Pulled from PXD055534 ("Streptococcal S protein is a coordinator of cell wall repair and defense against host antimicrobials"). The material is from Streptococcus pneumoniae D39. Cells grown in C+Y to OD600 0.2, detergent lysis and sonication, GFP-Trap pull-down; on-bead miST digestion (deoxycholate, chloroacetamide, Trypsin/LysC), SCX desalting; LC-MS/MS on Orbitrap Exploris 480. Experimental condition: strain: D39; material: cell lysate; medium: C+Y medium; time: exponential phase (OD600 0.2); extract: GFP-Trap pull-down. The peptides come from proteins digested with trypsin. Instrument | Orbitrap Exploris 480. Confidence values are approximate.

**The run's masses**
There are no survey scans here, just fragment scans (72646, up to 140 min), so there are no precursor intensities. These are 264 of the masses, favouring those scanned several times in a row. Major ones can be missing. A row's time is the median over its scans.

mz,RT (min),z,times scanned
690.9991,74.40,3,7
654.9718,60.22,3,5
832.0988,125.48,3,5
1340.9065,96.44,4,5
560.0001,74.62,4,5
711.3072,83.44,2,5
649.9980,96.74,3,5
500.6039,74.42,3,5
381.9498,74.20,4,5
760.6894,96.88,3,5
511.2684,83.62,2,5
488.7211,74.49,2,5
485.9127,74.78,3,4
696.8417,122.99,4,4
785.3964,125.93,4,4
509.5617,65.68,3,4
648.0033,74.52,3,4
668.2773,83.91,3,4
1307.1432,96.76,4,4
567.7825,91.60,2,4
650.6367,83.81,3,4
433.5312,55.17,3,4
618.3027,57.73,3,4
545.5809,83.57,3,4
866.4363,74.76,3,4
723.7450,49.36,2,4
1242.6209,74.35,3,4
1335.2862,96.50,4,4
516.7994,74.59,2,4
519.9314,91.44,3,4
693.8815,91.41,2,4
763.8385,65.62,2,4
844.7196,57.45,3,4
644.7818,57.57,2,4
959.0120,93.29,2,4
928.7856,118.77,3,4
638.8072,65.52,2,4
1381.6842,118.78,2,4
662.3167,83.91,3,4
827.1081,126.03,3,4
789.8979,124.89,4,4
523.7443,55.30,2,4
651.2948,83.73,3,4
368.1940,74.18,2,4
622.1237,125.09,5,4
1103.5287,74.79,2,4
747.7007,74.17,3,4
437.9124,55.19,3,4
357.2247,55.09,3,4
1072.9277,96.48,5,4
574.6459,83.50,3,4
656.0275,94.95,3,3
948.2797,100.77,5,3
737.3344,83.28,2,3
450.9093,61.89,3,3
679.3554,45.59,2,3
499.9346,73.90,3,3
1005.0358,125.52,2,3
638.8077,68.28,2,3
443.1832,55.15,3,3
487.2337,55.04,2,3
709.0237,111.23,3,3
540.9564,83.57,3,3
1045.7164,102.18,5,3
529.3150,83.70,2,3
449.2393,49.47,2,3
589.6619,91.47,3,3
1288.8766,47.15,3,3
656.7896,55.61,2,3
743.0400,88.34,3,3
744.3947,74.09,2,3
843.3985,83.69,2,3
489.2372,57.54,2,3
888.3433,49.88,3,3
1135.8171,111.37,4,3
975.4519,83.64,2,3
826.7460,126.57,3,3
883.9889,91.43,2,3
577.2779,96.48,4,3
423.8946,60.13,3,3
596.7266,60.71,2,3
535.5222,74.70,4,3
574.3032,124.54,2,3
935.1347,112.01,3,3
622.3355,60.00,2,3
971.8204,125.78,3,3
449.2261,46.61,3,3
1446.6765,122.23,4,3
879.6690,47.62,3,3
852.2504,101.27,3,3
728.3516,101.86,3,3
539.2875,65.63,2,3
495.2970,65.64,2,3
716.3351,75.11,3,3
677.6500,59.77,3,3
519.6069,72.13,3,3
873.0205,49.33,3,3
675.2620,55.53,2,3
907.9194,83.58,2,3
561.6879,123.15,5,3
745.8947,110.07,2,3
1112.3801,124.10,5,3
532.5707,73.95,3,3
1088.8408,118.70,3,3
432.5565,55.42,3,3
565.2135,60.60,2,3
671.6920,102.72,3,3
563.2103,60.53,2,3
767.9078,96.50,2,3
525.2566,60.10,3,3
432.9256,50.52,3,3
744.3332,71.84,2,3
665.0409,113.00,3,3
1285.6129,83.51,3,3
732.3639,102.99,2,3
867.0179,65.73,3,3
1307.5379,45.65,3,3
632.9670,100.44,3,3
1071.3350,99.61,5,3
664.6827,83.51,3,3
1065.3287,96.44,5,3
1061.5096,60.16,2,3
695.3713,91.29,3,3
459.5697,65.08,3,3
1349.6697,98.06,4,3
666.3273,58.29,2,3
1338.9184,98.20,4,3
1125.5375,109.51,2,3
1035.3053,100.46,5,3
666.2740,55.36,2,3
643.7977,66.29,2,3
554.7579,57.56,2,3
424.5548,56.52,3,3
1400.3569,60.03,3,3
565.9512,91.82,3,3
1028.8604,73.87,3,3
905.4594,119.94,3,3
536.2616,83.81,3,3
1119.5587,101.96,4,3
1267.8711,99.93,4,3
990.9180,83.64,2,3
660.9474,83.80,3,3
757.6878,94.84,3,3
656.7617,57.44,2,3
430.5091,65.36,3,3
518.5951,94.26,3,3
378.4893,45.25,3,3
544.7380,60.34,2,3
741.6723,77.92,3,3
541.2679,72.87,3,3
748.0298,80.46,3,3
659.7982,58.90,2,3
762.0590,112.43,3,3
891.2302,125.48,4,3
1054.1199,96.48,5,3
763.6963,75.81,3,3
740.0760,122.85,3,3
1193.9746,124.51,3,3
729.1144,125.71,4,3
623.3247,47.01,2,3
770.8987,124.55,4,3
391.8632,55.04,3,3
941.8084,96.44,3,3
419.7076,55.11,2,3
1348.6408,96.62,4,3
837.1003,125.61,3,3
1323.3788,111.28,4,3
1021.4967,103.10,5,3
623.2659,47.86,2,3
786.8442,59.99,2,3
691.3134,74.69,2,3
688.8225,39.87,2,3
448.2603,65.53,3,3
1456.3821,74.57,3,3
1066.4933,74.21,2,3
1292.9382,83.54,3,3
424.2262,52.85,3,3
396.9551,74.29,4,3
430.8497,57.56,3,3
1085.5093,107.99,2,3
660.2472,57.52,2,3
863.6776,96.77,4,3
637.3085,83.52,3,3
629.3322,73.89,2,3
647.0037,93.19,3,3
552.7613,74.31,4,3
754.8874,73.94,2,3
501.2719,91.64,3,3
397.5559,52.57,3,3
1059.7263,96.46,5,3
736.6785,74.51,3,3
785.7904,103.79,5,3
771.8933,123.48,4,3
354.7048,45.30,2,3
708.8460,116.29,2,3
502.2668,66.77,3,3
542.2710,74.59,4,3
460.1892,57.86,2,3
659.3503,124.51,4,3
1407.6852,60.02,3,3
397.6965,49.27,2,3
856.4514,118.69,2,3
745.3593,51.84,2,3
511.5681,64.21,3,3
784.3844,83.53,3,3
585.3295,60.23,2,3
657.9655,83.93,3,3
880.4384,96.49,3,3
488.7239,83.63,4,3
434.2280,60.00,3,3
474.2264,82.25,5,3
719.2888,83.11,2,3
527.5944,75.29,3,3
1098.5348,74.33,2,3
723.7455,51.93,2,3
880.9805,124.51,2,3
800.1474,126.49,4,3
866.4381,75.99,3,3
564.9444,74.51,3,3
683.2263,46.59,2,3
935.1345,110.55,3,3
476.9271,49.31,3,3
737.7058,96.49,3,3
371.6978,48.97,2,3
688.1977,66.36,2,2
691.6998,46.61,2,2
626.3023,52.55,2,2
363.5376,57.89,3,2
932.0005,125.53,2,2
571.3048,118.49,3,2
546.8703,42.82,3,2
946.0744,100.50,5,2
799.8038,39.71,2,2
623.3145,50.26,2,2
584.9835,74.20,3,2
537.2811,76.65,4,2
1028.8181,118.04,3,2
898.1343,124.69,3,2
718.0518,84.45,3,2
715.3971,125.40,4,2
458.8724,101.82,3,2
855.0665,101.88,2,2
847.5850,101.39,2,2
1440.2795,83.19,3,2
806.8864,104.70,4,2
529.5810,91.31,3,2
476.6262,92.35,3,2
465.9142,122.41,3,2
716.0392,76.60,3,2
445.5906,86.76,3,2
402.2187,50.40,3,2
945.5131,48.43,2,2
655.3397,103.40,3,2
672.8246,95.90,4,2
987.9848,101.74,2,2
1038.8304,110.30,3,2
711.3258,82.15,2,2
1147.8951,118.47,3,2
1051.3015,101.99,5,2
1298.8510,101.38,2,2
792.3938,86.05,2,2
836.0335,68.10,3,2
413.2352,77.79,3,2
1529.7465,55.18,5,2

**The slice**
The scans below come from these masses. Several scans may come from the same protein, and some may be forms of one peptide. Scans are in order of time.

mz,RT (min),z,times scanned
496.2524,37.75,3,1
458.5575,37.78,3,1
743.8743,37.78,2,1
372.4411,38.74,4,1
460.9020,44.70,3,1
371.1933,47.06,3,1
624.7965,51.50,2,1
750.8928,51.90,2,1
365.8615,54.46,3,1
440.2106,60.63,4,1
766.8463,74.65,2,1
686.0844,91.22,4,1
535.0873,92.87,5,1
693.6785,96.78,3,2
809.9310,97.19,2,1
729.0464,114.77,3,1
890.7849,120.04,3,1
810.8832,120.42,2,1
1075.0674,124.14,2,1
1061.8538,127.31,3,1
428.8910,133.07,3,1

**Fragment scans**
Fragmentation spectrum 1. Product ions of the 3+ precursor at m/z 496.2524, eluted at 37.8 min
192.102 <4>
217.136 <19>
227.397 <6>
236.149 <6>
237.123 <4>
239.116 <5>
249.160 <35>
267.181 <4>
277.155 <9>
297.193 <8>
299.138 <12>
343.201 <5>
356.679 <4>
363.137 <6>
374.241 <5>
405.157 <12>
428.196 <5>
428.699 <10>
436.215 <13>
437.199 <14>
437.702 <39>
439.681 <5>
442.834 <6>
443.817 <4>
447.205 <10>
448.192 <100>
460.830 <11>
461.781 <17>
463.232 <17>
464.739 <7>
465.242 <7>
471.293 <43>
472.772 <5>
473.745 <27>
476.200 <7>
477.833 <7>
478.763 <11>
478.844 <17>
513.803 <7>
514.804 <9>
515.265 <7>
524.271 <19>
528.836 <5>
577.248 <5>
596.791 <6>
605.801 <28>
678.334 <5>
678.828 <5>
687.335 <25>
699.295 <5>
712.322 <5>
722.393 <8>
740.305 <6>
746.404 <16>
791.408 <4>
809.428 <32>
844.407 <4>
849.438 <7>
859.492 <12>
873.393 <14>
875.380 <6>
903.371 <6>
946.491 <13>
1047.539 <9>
Fragment annotation: 374.24 y4 | 471.29 y5 +P | 236.15 y5(2+) | 722.39 y7 +NH | 809.43 y8 +S | 946.49 y9 +H | 473.75 y9(2+) | 1047.54 y10 +T | 524.27 y10(2+) | 605.80 y11(2+) +Y | 687.34 y12(2+) +Y | 277.16 b2 +IY | 678.33 b5 +YTH | 791.41 y8-H2O | 464.74 y9-H2O(2+) | 465.24 y9-NH3(2+) | 515.27 y10-H2O(2+) | 596.79 y11-H2O(2+) | 678.83 y12-NH3(2+) | 577.25 b10-NH3(2+) | 249.16 a2 | 476.20 int HSNH
Peptide: IYYTHSNHPGGLK
Conf.: firm
Other contenders: none

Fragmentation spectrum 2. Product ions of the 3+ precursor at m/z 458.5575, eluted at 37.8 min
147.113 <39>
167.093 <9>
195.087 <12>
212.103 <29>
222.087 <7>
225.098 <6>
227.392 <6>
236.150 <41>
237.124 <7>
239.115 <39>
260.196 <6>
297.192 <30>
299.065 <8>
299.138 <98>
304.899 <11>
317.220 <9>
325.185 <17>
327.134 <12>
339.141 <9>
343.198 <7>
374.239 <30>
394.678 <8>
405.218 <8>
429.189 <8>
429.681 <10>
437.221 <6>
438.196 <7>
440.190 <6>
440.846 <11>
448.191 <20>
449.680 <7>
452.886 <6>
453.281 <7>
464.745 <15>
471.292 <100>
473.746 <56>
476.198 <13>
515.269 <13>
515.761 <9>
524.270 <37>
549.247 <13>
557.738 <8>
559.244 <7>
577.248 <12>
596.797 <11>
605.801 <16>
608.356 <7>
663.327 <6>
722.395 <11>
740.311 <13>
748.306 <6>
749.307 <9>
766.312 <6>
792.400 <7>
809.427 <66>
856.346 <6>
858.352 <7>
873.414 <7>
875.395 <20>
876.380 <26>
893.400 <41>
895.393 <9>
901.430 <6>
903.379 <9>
Against scan 1, this peptide measures about 113.08 Da lighter. The peaks in common include scan 1's y4, y5, y5(2+), y7, y8, y9(2+), y10(2+) and y11(2+).
Fragment annotation: 147.11 y1 +K | 260.20 y2 +L | 317.22 y3 +G | 374.24 y4 +G | 471.29 y5 +P | 236.15 y5(2+) | 608.36 y6 +H | 722.40 y7 +N | 809.43 y8 +S | 405.22 y8(2+) | 473.75 y9(2+) +H | 524.27 y10(2+) +T | 605.80 y11(2+) +Y | 327.13 b2 +YY | 766.31 b6 | 903.38 b7 +H | 557.74 b10(2+) +PGG | 792.40 y8-NH3 | 464.75 y9-H2O(2+) | 515.27 y10-H2O(2+) | 515.76 y10-NH3(2+) | 596.80 y11-H2O(2+) | 748.31 b6-H2O | 299.14 a2 | 452.89 p-NH3(3+) | 212.10 int PGG | 225.10 int HS | 239.12 int TH | 325.19 int PGGL | 339.14 int HSN | 440.19 int THSN | 476.20 int HSNH
Peptide: YYTHSNHPGGLK
Conf.: firm
Other contenders: none

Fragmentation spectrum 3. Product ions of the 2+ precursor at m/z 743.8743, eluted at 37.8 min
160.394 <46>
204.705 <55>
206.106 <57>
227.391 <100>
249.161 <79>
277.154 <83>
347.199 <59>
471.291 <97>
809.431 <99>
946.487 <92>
Same neutral mass as scan 1, at another charge and at about the same time. Shared peaks include that scan's b2, y5, y8 and y9.
Fragment annotation: 471.29 y5 | 809.43 y8 +SNH | 946.49 y9 +H | 277.15 b2 +IY | 249.16 a2
Peptide: IYYTHSNHPGGLK
Conf.: good
Other contenders: none

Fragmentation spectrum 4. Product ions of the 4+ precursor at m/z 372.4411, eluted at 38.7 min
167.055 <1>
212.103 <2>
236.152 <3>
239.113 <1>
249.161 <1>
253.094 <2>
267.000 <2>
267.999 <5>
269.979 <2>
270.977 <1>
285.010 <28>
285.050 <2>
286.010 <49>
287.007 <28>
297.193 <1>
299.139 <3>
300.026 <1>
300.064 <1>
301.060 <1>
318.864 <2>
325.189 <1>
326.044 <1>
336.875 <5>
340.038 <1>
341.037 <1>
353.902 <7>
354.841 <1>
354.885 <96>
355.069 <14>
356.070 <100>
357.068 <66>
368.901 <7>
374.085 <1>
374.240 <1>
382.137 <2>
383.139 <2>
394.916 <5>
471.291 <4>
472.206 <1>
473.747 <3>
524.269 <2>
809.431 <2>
The same neutral mass as scan 1, in a different charge state. Recurring here: that scan's y4, y5, y5(2+), y8, y9(2+) and y10(2+).
Fragment annotation: 374.24 y4 | 471.29 y5 +P | 236.15 y5(2+) | 809.43 y8 +SNH | 473.75 y9(2+) +H | 524.27 y10(2+) +T | 249.16 a2
Peptide: IYYTHSNHPGGLK
Conf.: good
Other contenders: none

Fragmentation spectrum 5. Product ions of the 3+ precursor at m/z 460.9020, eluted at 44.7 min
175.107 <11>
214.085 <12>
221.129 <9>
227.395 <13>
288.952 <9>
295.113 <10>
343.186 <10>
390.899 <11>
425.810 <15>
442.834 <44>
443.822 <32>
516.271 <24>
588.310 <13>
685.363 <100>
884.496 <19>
Fragment annotation: 588.31 y5 | 685.36 y6 +P | 343.19 y6(2+) | 884.50 y8 +AK | 516.27 y9(2+) +M(+15.99) | 175.11 a2 | 295.11 int FM(+15.99)
Peptide: TTFM(+15.99)AKPGQVER
Conf.: good
Other contenders: none

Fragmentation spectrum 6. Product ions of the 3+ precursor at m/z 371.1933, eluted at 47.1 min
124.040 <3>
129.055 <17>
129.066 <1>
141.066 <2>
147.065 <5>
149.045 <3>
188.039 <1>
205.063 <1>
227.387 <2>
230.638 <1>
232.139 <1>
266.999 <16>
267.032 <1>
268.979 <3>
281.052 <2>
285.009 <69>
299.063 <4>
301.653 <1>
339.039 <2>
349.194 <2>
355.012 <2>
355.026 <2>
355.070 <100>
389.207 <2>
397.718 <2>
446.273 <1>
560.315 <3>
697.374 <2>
Fragment annotation: 232.14 y2 +GR | 446.27 y4 +TL | 560.32 y5 +N | 697.37 y6 +H | 349.19 y6(2+) | 397.72 y7(2+) +P | 205.06 b2 +GM(+15.99) | 389.21 y7-NH3(2+) | 141.07 b2-CH4SO
Peptide: GM(+15.99)LPHNTLGR
Conf.: good
Other contenders: none

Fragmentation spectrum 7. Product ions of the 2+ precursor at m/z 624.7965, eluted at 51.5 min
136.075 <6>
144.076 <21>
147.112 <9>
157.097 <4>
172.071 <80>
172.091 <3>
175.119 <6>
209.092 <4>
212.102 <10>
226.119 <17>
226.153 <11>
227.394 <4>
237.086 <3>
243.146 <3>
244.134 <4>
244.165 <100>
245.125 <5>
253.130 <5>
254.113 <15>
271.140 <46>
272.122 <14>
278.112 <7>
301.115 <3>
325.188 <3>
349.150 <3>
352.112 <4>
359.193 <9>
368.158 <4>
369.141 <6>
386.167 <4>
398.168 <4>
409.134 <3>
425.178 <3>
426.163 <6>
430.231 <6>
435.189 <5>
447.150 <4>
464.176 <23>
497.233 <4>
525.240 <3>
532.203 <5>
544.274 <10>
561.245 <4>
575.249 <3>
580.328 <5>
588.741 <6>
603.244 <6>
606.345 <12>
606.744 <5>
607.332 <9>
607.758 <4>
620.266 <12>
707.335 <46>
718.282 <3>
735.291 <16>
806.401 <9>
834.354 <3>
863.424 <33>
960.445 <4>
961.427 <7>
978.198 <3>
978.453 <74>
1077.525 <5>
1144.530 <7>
Fragment annotation: 147.11 y1 +K | 244.17 y2 +P | 359.19 y3 +D | 430.23 y4 +A | 544.27 y5 +N | 707.34 y6 +Y | 806.40 y7 +V | 863.42 y8 +G | 978.45 y9 +D | 1077.53 y10 +V | 172.07 b2 +NG | 271.14 b3 +V | 386.17 b4 +D | 226.15 y2-H2O | 960.45 y9-H2O | 961.43 y9-NH3 | 253.13 b3-H2O | 254.11 b3-NH3 | 368.16 b4-H2O | 369.14 b4-NH3 | 425.18 b5-H2O | 426.16 b5-NH3 | 144.08 a2 | 243.15 a3 | 157.10 int GV | 272.12 int GVD | 278.11 int YN | 301.12 int NAD | 349.15 int YNA | 398.17 int NADP | 435.19 int DGVY | 464.18 int YNAD | 136.08 imm(Y)
Peptide: NGVDGVYNADPK
Conf.: firm
Other contenders: none

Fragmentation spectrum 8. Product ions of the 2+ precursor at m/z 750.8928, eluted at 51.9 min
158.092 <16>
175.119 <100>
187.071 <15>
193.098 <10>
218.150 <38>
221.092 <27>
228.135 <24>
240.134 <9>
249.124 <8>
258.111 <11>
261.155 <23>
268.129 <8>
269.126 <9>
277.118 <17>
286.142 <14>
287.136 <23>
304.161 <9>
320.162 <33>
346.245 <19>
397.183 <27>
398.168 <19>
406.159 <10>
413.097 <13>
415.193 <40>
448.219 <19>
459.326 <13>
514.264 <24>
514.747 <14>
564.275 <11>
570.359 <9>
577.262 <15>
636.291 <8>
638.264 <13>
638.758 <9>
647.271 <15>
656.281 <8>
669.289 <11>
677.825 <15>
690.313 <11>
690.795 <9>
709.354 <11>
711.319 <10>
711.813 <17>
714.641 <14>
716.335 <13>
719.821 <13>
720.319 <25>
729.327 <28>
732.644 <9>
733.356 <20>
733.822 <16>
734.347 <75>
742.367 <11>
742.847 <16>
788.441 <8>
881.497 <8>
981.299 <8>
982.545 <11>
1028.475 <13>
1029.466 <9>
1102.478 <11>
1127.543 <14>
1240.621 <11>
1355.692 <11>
Fragment annotation: 261.16 y2 +NK | 881.50 y7 | 982.55 y8 +T | 277.12 b2 +FE | 406.16 b3 +E | 1028.48 b8 | 514.75 b8(2+) | 1127.54 b9 +V | 564.28 b9(2+) | 1240.62 b10 +I | 448.22 b7-H2O(2+) | 249.12 a2 | 742.37 p-NH3(2+)
Peptide: FEELTHRDVINK
Conf.: firm
Other contenders: none

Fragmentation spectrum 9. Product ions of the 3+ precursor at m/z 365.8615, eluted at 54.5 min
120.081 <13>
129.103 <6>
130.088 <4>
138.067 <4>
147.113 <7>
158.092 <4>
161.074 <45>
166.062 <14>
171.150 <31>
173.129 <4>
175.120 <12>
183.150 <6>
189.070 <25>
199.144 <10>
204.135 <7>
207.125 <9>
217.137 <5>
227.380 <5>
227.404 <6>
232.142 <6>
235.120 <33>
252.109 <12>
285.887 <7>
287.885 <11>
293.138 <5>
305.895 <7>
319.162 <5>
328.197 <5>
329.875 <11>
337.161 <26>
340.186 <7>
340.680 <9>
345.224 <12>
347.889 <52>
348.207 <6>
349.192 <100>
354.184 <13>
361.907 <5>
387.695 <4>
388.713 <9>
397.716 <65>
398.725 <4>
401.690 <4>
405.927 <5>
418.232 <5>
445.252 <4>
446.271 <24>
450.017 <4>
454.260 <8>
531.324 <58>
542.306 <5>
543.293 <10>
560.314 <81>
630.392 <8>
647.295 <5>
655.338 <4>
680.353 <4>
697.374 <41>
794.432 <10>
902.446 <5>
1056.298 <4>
Compared with scan 6, this peptide measures about 16.00 Da lighter. The peaks in common include scan 6's y2, y4, y5, y6, y6(2+) and y7(2+). Shifted by that mass: scan 6's b2 to 189.07.
Fragment annotation: 175.12 y1 +R | 232.14 y2 +G | 345.22 y3 +L | 446.27 y4 +T | 560.31 y5 +N | 697.37 y6 +H | 349.19 y6(2+) | 794.43 y7 +P | 397.72 y7(2+) | 454.26 y8(2+) +L | 189.07 b2 +GM | 158.09 y1-NH3 | 328.20 y3-NH3 | 542.31 y5-H2O | 543.29 y5-NH3 | 680.35 y6-NH3 | 340.19 y6-H2O(2+) | 340.68 y6-NH3(2+) | 388.71 y7-H2O(2+) | 445.25 y8-H2O(2+) | 161.07 a2 | 207.13 int PH-CO | 235.12 int PH | 252.11 int HN
Peptide: GMLPHNTLGR
Conf.: firm
Other contenders: none

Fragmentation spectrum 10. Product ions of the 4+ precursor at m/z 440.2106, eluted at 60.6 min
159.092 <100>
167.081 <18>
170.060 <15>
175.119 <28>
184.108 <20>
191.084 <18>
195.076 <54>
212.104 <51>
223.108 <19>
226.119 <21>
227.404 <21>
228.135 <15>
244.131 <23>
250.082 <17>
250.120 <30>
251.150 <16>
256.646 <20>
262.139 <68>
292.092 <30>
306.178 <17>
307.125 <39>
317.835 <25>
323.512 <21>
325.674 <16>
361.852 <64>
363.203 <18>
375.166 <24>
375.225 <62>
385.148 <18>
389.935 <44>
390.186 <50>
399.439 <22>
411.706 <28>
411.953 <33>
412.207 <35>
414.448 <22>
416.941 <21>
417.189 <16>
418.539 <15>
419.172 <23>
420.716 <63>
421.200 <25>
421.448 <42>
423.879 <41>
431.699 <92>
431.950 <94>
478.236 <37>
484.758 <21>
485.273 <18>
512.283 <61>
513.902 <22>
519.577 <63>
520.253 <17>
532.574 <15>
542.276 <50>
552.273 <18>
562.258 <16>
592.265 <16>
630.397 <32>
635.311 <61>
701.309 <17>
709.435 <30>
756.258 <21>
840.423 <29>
Fragment annotation: 262.14 y2 +DK | 375.23 y3 +I | 512.28 y4 +H | 256.65 y4(2+) | 306.18 y5(2+) +V | 363.20 y6(2+) +N | 840.42 y7 +D | 420.72 y7(2+) | 484.76 y8(2+) +K | 323.51 y8(3+) | 542.28 y9(2+) +D | 361.85 y9(3+) | 635.31 y10(2+) +W | 423.88 y10(3+) | 478.24 y11(3+) +Y | 212.10 b2 +NP | 244.13 y2-H2O | 411.71 y7-H2O(2+) | 412.21 y7-NH3(2+) | 195.08 b2-NH3 | 184.11 a2 | 251.15 int HI | 375.17 int PNY | 159.09 imm(W)
Peptide: NPNYWDKDNVHIDK
Conf.: firm
Other contenders: none

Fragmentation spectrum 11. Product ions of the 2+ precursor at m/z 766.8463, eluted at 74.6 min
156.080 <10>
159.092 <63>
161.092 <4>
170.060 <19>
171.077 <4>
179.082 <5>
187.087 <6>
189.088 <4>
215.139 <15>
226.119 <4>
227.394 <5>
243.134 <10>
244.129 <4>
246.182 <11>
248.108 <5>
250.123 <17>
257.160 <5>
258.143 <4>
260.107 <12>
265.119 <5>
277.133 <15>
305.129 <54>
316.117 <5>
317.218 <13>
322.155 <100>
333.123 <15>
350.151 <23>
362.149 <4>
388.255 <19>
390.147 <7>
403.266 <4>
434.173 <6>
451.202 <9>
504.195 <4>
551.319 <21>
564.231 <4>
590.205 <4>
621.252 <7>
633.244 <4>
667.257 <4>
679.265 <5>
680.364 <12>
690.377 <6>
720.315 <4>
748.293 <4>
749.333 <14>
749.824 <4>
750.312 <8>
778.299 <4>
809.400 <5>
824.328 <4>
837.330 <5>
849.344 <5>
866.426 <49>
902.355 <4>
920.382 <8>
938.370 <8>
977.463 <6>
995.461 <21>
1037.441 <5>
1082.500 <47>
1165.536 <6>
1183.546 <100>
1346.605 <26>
Fragment annotation: 246.18 y2 +VK | 317.22 y3 +A | 388.26 y4 +A | 551.32 y5 +Y | 680.36 y6 +E | 809.40 y7 +E | 866.43 y8 +G | 995.46 y9 +E | 1082.50 y10 +S | 1183.55 y11 +T | 1346.61 y12 +Y | 350.15 b2 +WY | 451.20 b3 +T | 977.46 y9-H2O | 1165.54 y11-H2O | 322.16 a2 | 161.09 int TS-CO | 171.08 int TS-H2O | 189.09 int TS | 265.12 int YT | 159.09 imm(W)
Peptide: WYTSEGEEYAAVK
Conf.: firm
Other contenders: none

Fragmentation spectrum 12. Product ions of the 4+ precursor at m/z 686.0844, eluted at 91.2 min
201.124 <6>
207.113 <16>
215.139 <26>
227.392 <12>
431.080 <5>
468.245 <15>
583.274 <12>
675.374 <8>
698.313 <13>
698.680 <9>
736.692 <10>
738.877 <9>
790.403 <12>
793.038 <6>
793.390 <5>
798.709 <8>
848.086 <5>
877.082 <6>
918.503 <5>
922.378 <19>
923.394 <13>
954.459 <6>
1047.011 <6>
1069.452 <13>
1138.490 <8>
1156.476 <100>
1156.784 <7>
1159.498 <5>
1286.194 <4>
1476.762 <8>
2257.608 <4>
Fragment annotation: 675.37 y7 | 790.40 y8 +D | 918.50 y9 +K | 1476.76 y14 | 738.88 y14(2+) | 954.46 y18(2+) | 1047.01 y20(2+) +GQ | 736.69 y21(3+) +D | 798.71 y22(3+) +W | 201.12 b2 +LS
Peptide: LSFWDGQDTSKPAENFKDGSLTAAR
Conf.: good
Other contenders: none

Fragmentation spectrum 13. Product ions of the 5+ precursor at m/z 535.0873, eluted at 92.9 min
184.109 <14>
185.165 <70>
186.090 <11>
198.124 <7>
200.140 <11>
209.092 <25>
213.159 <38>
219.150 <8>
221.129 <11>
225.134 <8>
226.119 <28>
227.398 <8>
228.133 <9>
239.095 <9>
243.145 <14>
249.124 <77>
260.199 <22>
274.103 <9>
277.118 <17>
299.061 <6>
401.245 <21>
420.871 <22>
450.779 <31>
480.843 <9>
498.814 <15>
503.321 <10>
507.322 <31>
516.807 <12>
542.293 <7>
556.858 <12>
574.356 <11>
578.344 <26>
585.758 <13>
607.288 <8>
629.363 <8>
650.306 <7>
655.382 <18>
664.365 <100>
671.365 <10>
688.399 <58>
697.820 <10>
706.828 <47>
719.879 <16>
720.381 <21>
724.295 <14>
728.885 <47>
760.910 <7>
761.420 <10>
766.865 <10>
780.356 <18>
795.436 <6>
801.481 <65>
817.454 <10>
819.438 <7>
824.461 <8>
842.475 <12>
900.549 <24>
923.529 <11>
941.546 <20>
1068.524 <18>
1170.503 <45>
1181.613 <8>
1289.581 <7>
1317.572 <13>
Fragment annotation: 503.32 y4 | 574.36 y5 +A | 688.40 y6 +N | 801.48 y7 +I | 401.25 y7(2+) | 900.55 y8 +V | 450.78 y8(2+) | 507.32 y9(2+) +I | 556.86 y10(2+) +V | 824.46 y15(2+) | 243.15 b2 +NK | 221.13 b4(2+) +PT | 706.83 b13(2+) | 780.36 b14(2+) +F | 671.37 y6-NH3 | 498.81 y9-NH3(2+) | 225.13 b2-H2O | 226.12 b2-NH3 | 697.82 b13-H2O(2+) | 274.10 int DTG
Peptide: NKPTFTPHTDTGDFVIVINAEKVK
Conf.: good
Other contenders: none

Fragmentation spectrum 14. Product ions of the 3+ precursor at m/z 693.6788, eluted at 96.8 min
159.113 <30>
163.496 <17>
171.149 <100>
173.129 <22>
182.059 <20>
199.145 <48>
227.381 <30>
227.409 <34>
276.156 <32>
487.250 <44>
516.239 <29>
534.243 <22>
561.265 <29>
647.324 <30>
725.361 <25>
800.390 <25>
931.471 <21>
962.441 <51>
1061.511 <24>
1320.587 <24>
Fragment annotation: 276.16 y2 +KE | 534.24 y4 +EE | 647.32 y5 +I | 962.44 y8 +SNN | 1061.51 y9 +V | 199.15 b2 +VV | 171.15 a2
Peptide: VVFGENIGTTVSNNIEEKE
Conf.: good
Other contenders: none

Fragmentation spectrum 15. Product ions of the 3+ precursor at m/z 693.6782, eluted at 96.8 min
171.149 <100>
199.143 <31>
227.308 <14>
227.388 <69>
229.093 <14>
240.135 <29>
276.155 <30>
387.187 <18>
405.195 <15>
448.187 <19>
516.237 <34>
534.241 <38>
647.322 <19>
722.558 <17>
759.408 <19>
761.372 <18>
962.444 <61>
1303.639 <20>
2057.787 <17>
The same precursor as scan 14 and at about the same time. Shared peaks include scan 14's b2, y2, y4, y5 and y8.
Fragment annotation: 276.16 y2 +KE | 405.20 y3 +E | 534.24 y4 +E | 647.32 y5 +I | 761.37 y6 +N | 962.44 y8 +SN | 199.14 b2 +VV | 759.41 b7 | 387.19 y3-H2O | 516.24 y4-H2O | 171.15 a2 | 229.09 int NN
Peptide: VVFGENIGTTVSNNIEEKE
Conf.: good
Other contenders: none

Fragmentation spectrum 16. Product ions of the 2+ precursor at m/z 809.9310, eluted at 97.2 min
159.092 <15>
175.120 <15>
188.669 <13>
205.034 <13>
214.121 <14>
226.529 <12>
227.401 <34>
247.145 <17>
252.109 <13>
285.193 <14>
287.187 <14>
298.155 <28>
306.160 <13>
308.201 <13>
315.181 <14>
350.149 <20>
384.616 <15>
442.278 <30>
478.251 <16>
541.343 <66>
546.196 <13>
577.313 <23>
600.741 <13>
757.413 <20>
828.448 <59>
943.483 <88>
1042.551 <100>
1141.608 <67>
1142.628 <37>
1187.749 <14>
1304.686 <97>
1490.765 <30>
Fragment annotation: 175.12 y1 +R | 442.28 y4 +PLG | 541.34 y5 +V | 757.41 y7 +TD | 828.45 y8 +A | 943.48 y9 +D | 1042.55 y10 +V | 1141.61 y11 +V | 1304.69 y12 +Y | 1490.77 y13 +W | 315.18 b2 +KW | 478.25 b3 +Y | 577.31 b4 +V | 298.16 b2-NH3 | 287.19 a2 | 350.15 int WY | 159.09 imm(W)
Peptide: KWYVVDATDVPLGR
Conf.: firm
Other contenders: none

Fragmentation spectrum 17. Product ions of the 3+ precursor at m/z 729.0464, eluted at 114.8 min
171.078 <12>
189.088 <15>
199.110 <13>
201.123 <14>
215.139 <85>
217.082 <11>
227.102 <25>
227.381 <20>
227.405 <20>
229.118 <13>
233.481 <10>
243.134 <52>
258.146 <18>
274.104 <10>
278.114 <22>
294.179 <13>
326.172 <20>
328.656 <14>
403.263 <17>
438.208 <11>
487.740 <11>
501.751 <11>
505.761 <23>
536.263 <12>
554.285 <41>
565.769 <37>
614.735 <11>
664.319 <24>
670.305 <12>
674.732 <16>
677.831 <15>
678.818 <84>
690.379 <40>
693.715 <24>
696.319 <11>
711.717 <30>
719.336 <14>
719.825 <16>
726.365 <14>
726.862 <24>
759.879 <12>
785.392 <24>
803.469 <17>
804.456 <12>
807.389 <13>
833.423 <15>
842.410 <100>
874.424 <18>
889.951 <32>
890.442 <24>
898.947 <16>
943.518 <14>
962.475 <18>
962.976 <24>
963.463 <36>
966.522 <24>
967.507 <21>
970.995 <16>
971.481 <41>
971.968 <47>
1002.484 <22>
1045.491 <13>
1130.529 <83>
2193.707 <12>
Fragment annotation: 874.42 b9 | 1002.48 b10 +Q | 501.75 b10(2+) | 1130.53 b11 +Q | 565.77 b11(2+) | 678.82 b13(2+) +PE | 842.41 b16(2+) +VLD | 898.95 b17(2+) +I | 971.00 b19(2+) +SG | 670.31 b13-NH3(2+) | 719.34 b14-H2O(2+) | 889.95 b17-H2O(2+) | 890.44 b17-NH3(2+) | 962.48 b19-NH3(2+) | 258.15 int ISG | 326.17 int PEV | 554.29 int PEVLD | 962.98 b19-NH3(2+) 13C
Peptide: VGAEHTHAAQQPEVLDISGLI
Conf.: good
Other contenders: none

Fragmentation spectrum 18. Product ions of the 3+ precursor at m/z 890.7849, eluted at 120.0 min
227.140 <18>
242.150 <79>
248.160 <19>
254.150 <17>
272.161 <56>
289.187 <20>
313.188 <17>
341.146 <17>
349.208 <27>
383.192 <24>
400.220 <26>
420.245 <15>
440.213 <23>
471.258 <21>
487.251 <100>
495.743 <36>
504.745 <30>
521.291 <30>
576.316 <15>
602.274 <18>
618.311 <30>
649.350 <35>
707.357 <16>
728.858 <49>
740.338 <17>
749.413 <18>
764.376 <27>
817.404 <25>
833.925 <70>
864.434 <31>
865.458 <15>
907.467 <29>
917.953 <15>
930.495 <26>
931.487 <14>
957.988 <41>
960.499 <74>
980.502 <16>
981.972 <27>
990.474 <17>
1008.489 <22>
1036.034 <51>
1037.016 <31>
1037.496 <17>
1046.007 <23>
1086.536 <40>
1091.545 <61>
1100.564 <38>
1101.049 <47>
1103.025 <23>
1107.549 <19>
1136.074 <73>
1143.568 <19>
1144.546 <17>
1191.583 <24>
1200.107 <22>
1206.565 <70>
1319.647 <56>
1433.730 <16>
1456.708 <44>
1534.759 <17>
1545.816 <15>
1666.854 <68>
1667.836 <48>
Fragment annotation: 248.16 y2 +TK | 349.21 y3 +T | 420.25 y4 +A | 521.29 y5 +T | 649.35 y6 +Q | 764.38 y7 +D | 960.50 y9 +PV | 1091.55 y10 +M | 1206.57 y11 +D | 1319.65 y12 +L | 1456.71 y13 +H | 728.86 y13(2+) | 1666.85 y15 +PI | 833.93 y15(2+) | 907.47 y16(2+) +F | 957.99 y17(2+) +T | 1036.03 y19(2+) +GV | 1100.56 y20(2+) +E | 1136.07 y21(2+) +A | 1200.11 y22(2+) +Q | 272.16 b3 +SAL | 400.22 b4 +Q | 471.26 b5 +A | 1191.58 y22-NH3(2+) | 254.15 b3-H2O | 383.19 b4-NH3 | 242.15 int LQ | 313.19 int ALQ | 440.21 int PVDQ | 576.32 int PIHLD | 707.36 int PIHLDM
Peptide: SALQAEGVTFPIHLDMPVDQTATTK
Conf.: firm
Other contenders: none

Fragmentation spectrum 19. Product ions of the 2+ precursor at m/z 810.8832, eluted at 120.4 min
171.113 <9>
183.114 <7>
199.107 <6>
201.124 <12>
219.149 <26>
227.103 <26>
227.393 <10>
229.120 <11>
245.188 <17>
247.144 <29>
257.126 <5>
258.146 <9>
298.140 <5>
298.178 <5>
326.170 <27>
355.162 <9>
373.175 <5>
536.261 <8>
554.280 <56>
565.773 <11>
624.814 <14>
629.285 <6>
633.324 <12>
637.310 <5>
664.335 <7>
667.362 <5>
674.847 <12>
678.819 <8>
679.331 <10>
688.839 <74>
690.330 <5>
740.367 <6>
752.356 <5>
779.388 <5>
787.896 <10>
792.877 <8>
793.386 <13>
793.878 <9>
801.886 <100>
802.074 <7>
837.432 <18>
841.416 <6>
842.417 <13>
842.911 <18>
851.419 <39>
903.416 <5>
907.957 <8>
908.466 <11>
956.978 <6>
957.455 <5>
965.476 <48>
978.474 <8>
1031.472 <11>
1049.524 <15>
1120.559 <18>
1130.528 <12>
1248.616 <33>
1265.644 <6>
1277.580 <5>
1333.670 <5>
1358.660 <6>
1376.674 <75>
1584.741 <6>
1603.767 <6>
Fragment annotation: 373.18 y3 +QPE | 247.14 b2 +VF | 740.37 b7 | 841.42 b8 +T | 978.47 b9 +H | 1049.52 b10 +A | 1120.56 b11 +A | 1248.62 b12 +Q | 624.81 b12(2+) | 1376.67 b13 +Q | 688.84 b13(2+) | 227.10 y2-H2O | 355.16 y3-H2O | 629.29 y12-H2O(2+) | 678.82 y13-H2O(2+) | 752.36 y14-H2O(2+) | 1358.66 b13-H2O | 219.15 a2 | 801.89 p-H2O(2+) | 257.13 int QQ
Peptide: VFVGAEHTHAAQQPE
Conf.: good
Other contenders: none

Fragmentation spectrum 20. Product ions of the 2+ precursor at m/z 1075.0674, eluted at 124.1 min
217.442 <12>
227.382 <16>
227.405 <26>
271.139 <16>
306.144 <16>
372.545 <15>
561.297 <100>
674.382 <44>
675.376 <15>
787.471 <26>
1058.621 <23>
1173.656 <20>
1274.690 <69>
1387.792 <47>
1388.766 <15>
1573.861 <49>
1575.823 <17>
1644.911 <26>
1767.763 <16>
Fragment annotation: 561.30 y5 | 674.38 y6 +I | 787.47 y7 +I | 1058.62 y10 +SAL | 1173.66 y11 +D | 1274.69 y12 +T | 1387.79 y13 +L | 1573.86 y14 +W | 1644.91 y15 +A | 306.14 b3 +YAA | 271.14 int AAQ
Peptide: YAAAQAWLTDSALIIPTTSR
Conf.: firm
Other contenders: none

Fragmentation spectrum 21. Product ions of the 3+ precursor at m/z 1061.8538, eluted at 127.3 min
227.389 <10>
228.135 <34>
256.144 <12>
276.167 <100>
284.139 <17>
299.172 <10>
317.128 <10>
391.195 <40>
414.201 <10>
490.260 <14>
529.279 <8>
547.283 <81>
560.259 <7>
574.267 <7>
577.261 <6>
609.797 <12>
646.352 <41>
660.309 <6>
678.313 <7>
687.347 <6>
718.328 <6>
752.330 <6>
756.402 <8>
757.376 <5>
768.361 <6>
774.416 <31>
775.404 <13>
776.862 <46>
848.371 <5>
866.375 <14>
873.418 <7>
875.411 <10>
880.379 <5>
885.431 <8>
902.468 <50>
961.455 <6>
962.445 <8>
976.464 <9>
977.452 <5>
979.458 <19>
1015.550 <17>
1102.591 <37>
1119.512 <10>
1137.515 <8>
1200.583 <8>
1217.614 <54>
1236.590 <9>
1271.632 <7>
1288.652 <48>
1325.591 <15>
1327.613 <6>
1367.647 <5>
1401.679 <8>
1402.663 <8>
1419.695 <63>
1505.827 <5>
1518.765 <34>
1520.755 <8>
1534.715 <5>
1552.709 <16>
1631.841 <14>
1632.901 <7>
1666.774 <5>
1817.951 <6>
Fragment annotation: 276.17 y2 +TR | 391.20 y3 +D | 490.26 y4 +V | 547.28 y5 +G | 646.35 y6 +V | 774.42 y7 +Q | 902.47 y8 +Q | 1015.55 y9 +L | 1102.59 y10 +S | 1217.61 y11 +D | 1288.65 y12 +A | 1419.70 y13 +M | 1518.77 y14 +V | 1631.84 y15 +L | 228.14 b2 +VQ | 299.17 b3 +A | 414.20 b4 +D | 577.26 b5 +Y | 678.31 b6 +T | 866.38 b8 +GM | 979.46 b9 +L | 1137.52 b11 +GT | 1236.59 b12 +V | 1367.65 b13 +M | 1552.71 b15 +NA | 529.28 y5-H2O | 756.40 y7-H2O | 757.38 y7-NH3 | 885.43 y8-NH3 | 1200.58 y11-NH3 | 1271.63 y12-NH3 | 1401.68 y13-H2O | 1402.66 y13-NH3 | 660.31 b6-H2O | 848.37 b8-H2O | 961.46 b9-H2O | 962.45 b9-NH3 | 1119.51 b11-H2O | 1534.72 b15-H2O | 317.13 int MNA
Peptide: VQADYTGMLGTVMNALVMADSLQQVGVDTR
Conf.: firm
Other contenders: none

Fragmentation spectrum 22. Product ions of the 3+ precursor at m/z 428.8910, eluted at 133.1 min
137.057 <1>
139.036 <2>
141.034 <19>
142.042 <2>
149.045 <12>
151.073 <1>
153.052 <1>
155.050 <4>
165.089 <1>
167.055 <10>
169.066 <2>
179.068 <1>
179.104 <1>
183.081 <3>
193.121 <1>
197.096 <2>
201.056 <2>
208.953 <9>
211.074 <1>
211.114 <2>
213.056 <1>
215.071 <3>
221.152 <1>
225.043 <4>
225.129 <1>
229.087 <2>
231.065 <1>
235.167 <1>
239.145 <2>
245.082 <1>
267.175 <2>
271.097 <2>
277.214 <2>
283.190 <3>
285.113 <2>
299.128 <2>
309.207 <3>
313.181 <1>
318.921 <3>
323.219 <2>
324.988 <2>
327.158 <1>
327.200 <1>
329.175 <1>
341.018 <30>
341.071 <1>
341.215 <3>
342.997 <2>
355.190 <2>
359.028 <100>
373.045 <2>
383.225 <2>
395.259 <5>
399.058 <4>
Fragment annotation: 225.13 y3-NH3(2+)
Peptide: SALEFAEAYRK
Conf.: tentative
Other contenders: none

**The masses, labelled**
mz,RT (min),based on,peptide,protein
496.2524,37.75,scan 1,IYYTHSNHPGGLK,rplM
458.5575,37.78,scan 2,YYTHSNHPGGLK,rplM
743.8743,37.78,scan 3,IYYTHSNHPGGLK,rplM
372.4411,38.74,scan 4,IYYTHSNHPGGLK,rplM
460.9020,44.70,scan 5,TTFM(+15.99)AKPGQVER,rplM
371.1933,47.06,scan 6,GM(+15.99)LPHNTLGR,rplM
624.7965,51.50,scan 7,NGVDGVYNADPK,pyrH
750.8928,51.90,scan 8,FEELTHRDVINK,pyrH
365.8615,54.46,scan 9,GMLPHNTLGR,rplM
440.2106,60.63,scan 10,NPNYWDKDNVHIDK,a variant or close relative of aliA
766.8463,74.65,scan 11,WYTSEGEEYAAVK,aliA
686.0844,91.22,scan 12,LSFWDGQDTSKPAENFKDGSLTAAR,aliA
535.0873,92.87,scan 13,NKPTFTPHTDTGDFVIVINAEKVK,rplM
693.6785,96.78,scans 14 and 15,VVFGENIGTTVSNNIEEKE,pyrH
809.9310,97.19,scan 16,KWYVVDATDVPLGR,rplM
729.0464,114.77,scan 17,VGAEHTHAAQQPEVLDISGLI,rplM
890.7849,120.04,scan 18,SALQAEGVTFPIHLDMPVDQTATTK,a variant or close relative of aliA
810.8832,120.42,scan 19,VFVGAEHTHAAQQPE,rplM
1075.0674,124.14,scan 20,YAAAQAWLTDSALIIPTTSR,aliA
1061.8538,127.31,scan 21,VQADYTGMLGTVMNALVMADSLQQVGVDTR,pyrH
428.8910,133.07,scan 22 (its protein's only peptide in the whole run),SALEFAEAYRK (uncertain),"Gp31 (A0AA86XEK4), if the peptide is right (rests on one peptide)"

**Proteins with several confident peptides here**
- Scans 1, 2, 3, 4, 5, 6, 9, 13, 16, 17 and 19: 8 peptides of Large ribosomal subunit protein uL13 (rplM, A0A0H2ZMT8). These scans cover residues 4-29, 42-65, 75-87, 109-118 and 126-148 of its 148 residues.
- Scans 7, 8, 14, 15 and 21: 4 peptides of Uridylate kinase (pyrH, Q04KY1). These scans cover residues 71-100, 163-174, 182-193 and 227-245 of its 245 residues.
- Scans 10, 11, 12, 18 and 20: 5 peptides of Oligopeptide-binding protein AliA (aliA, P35592) or of its close relatives.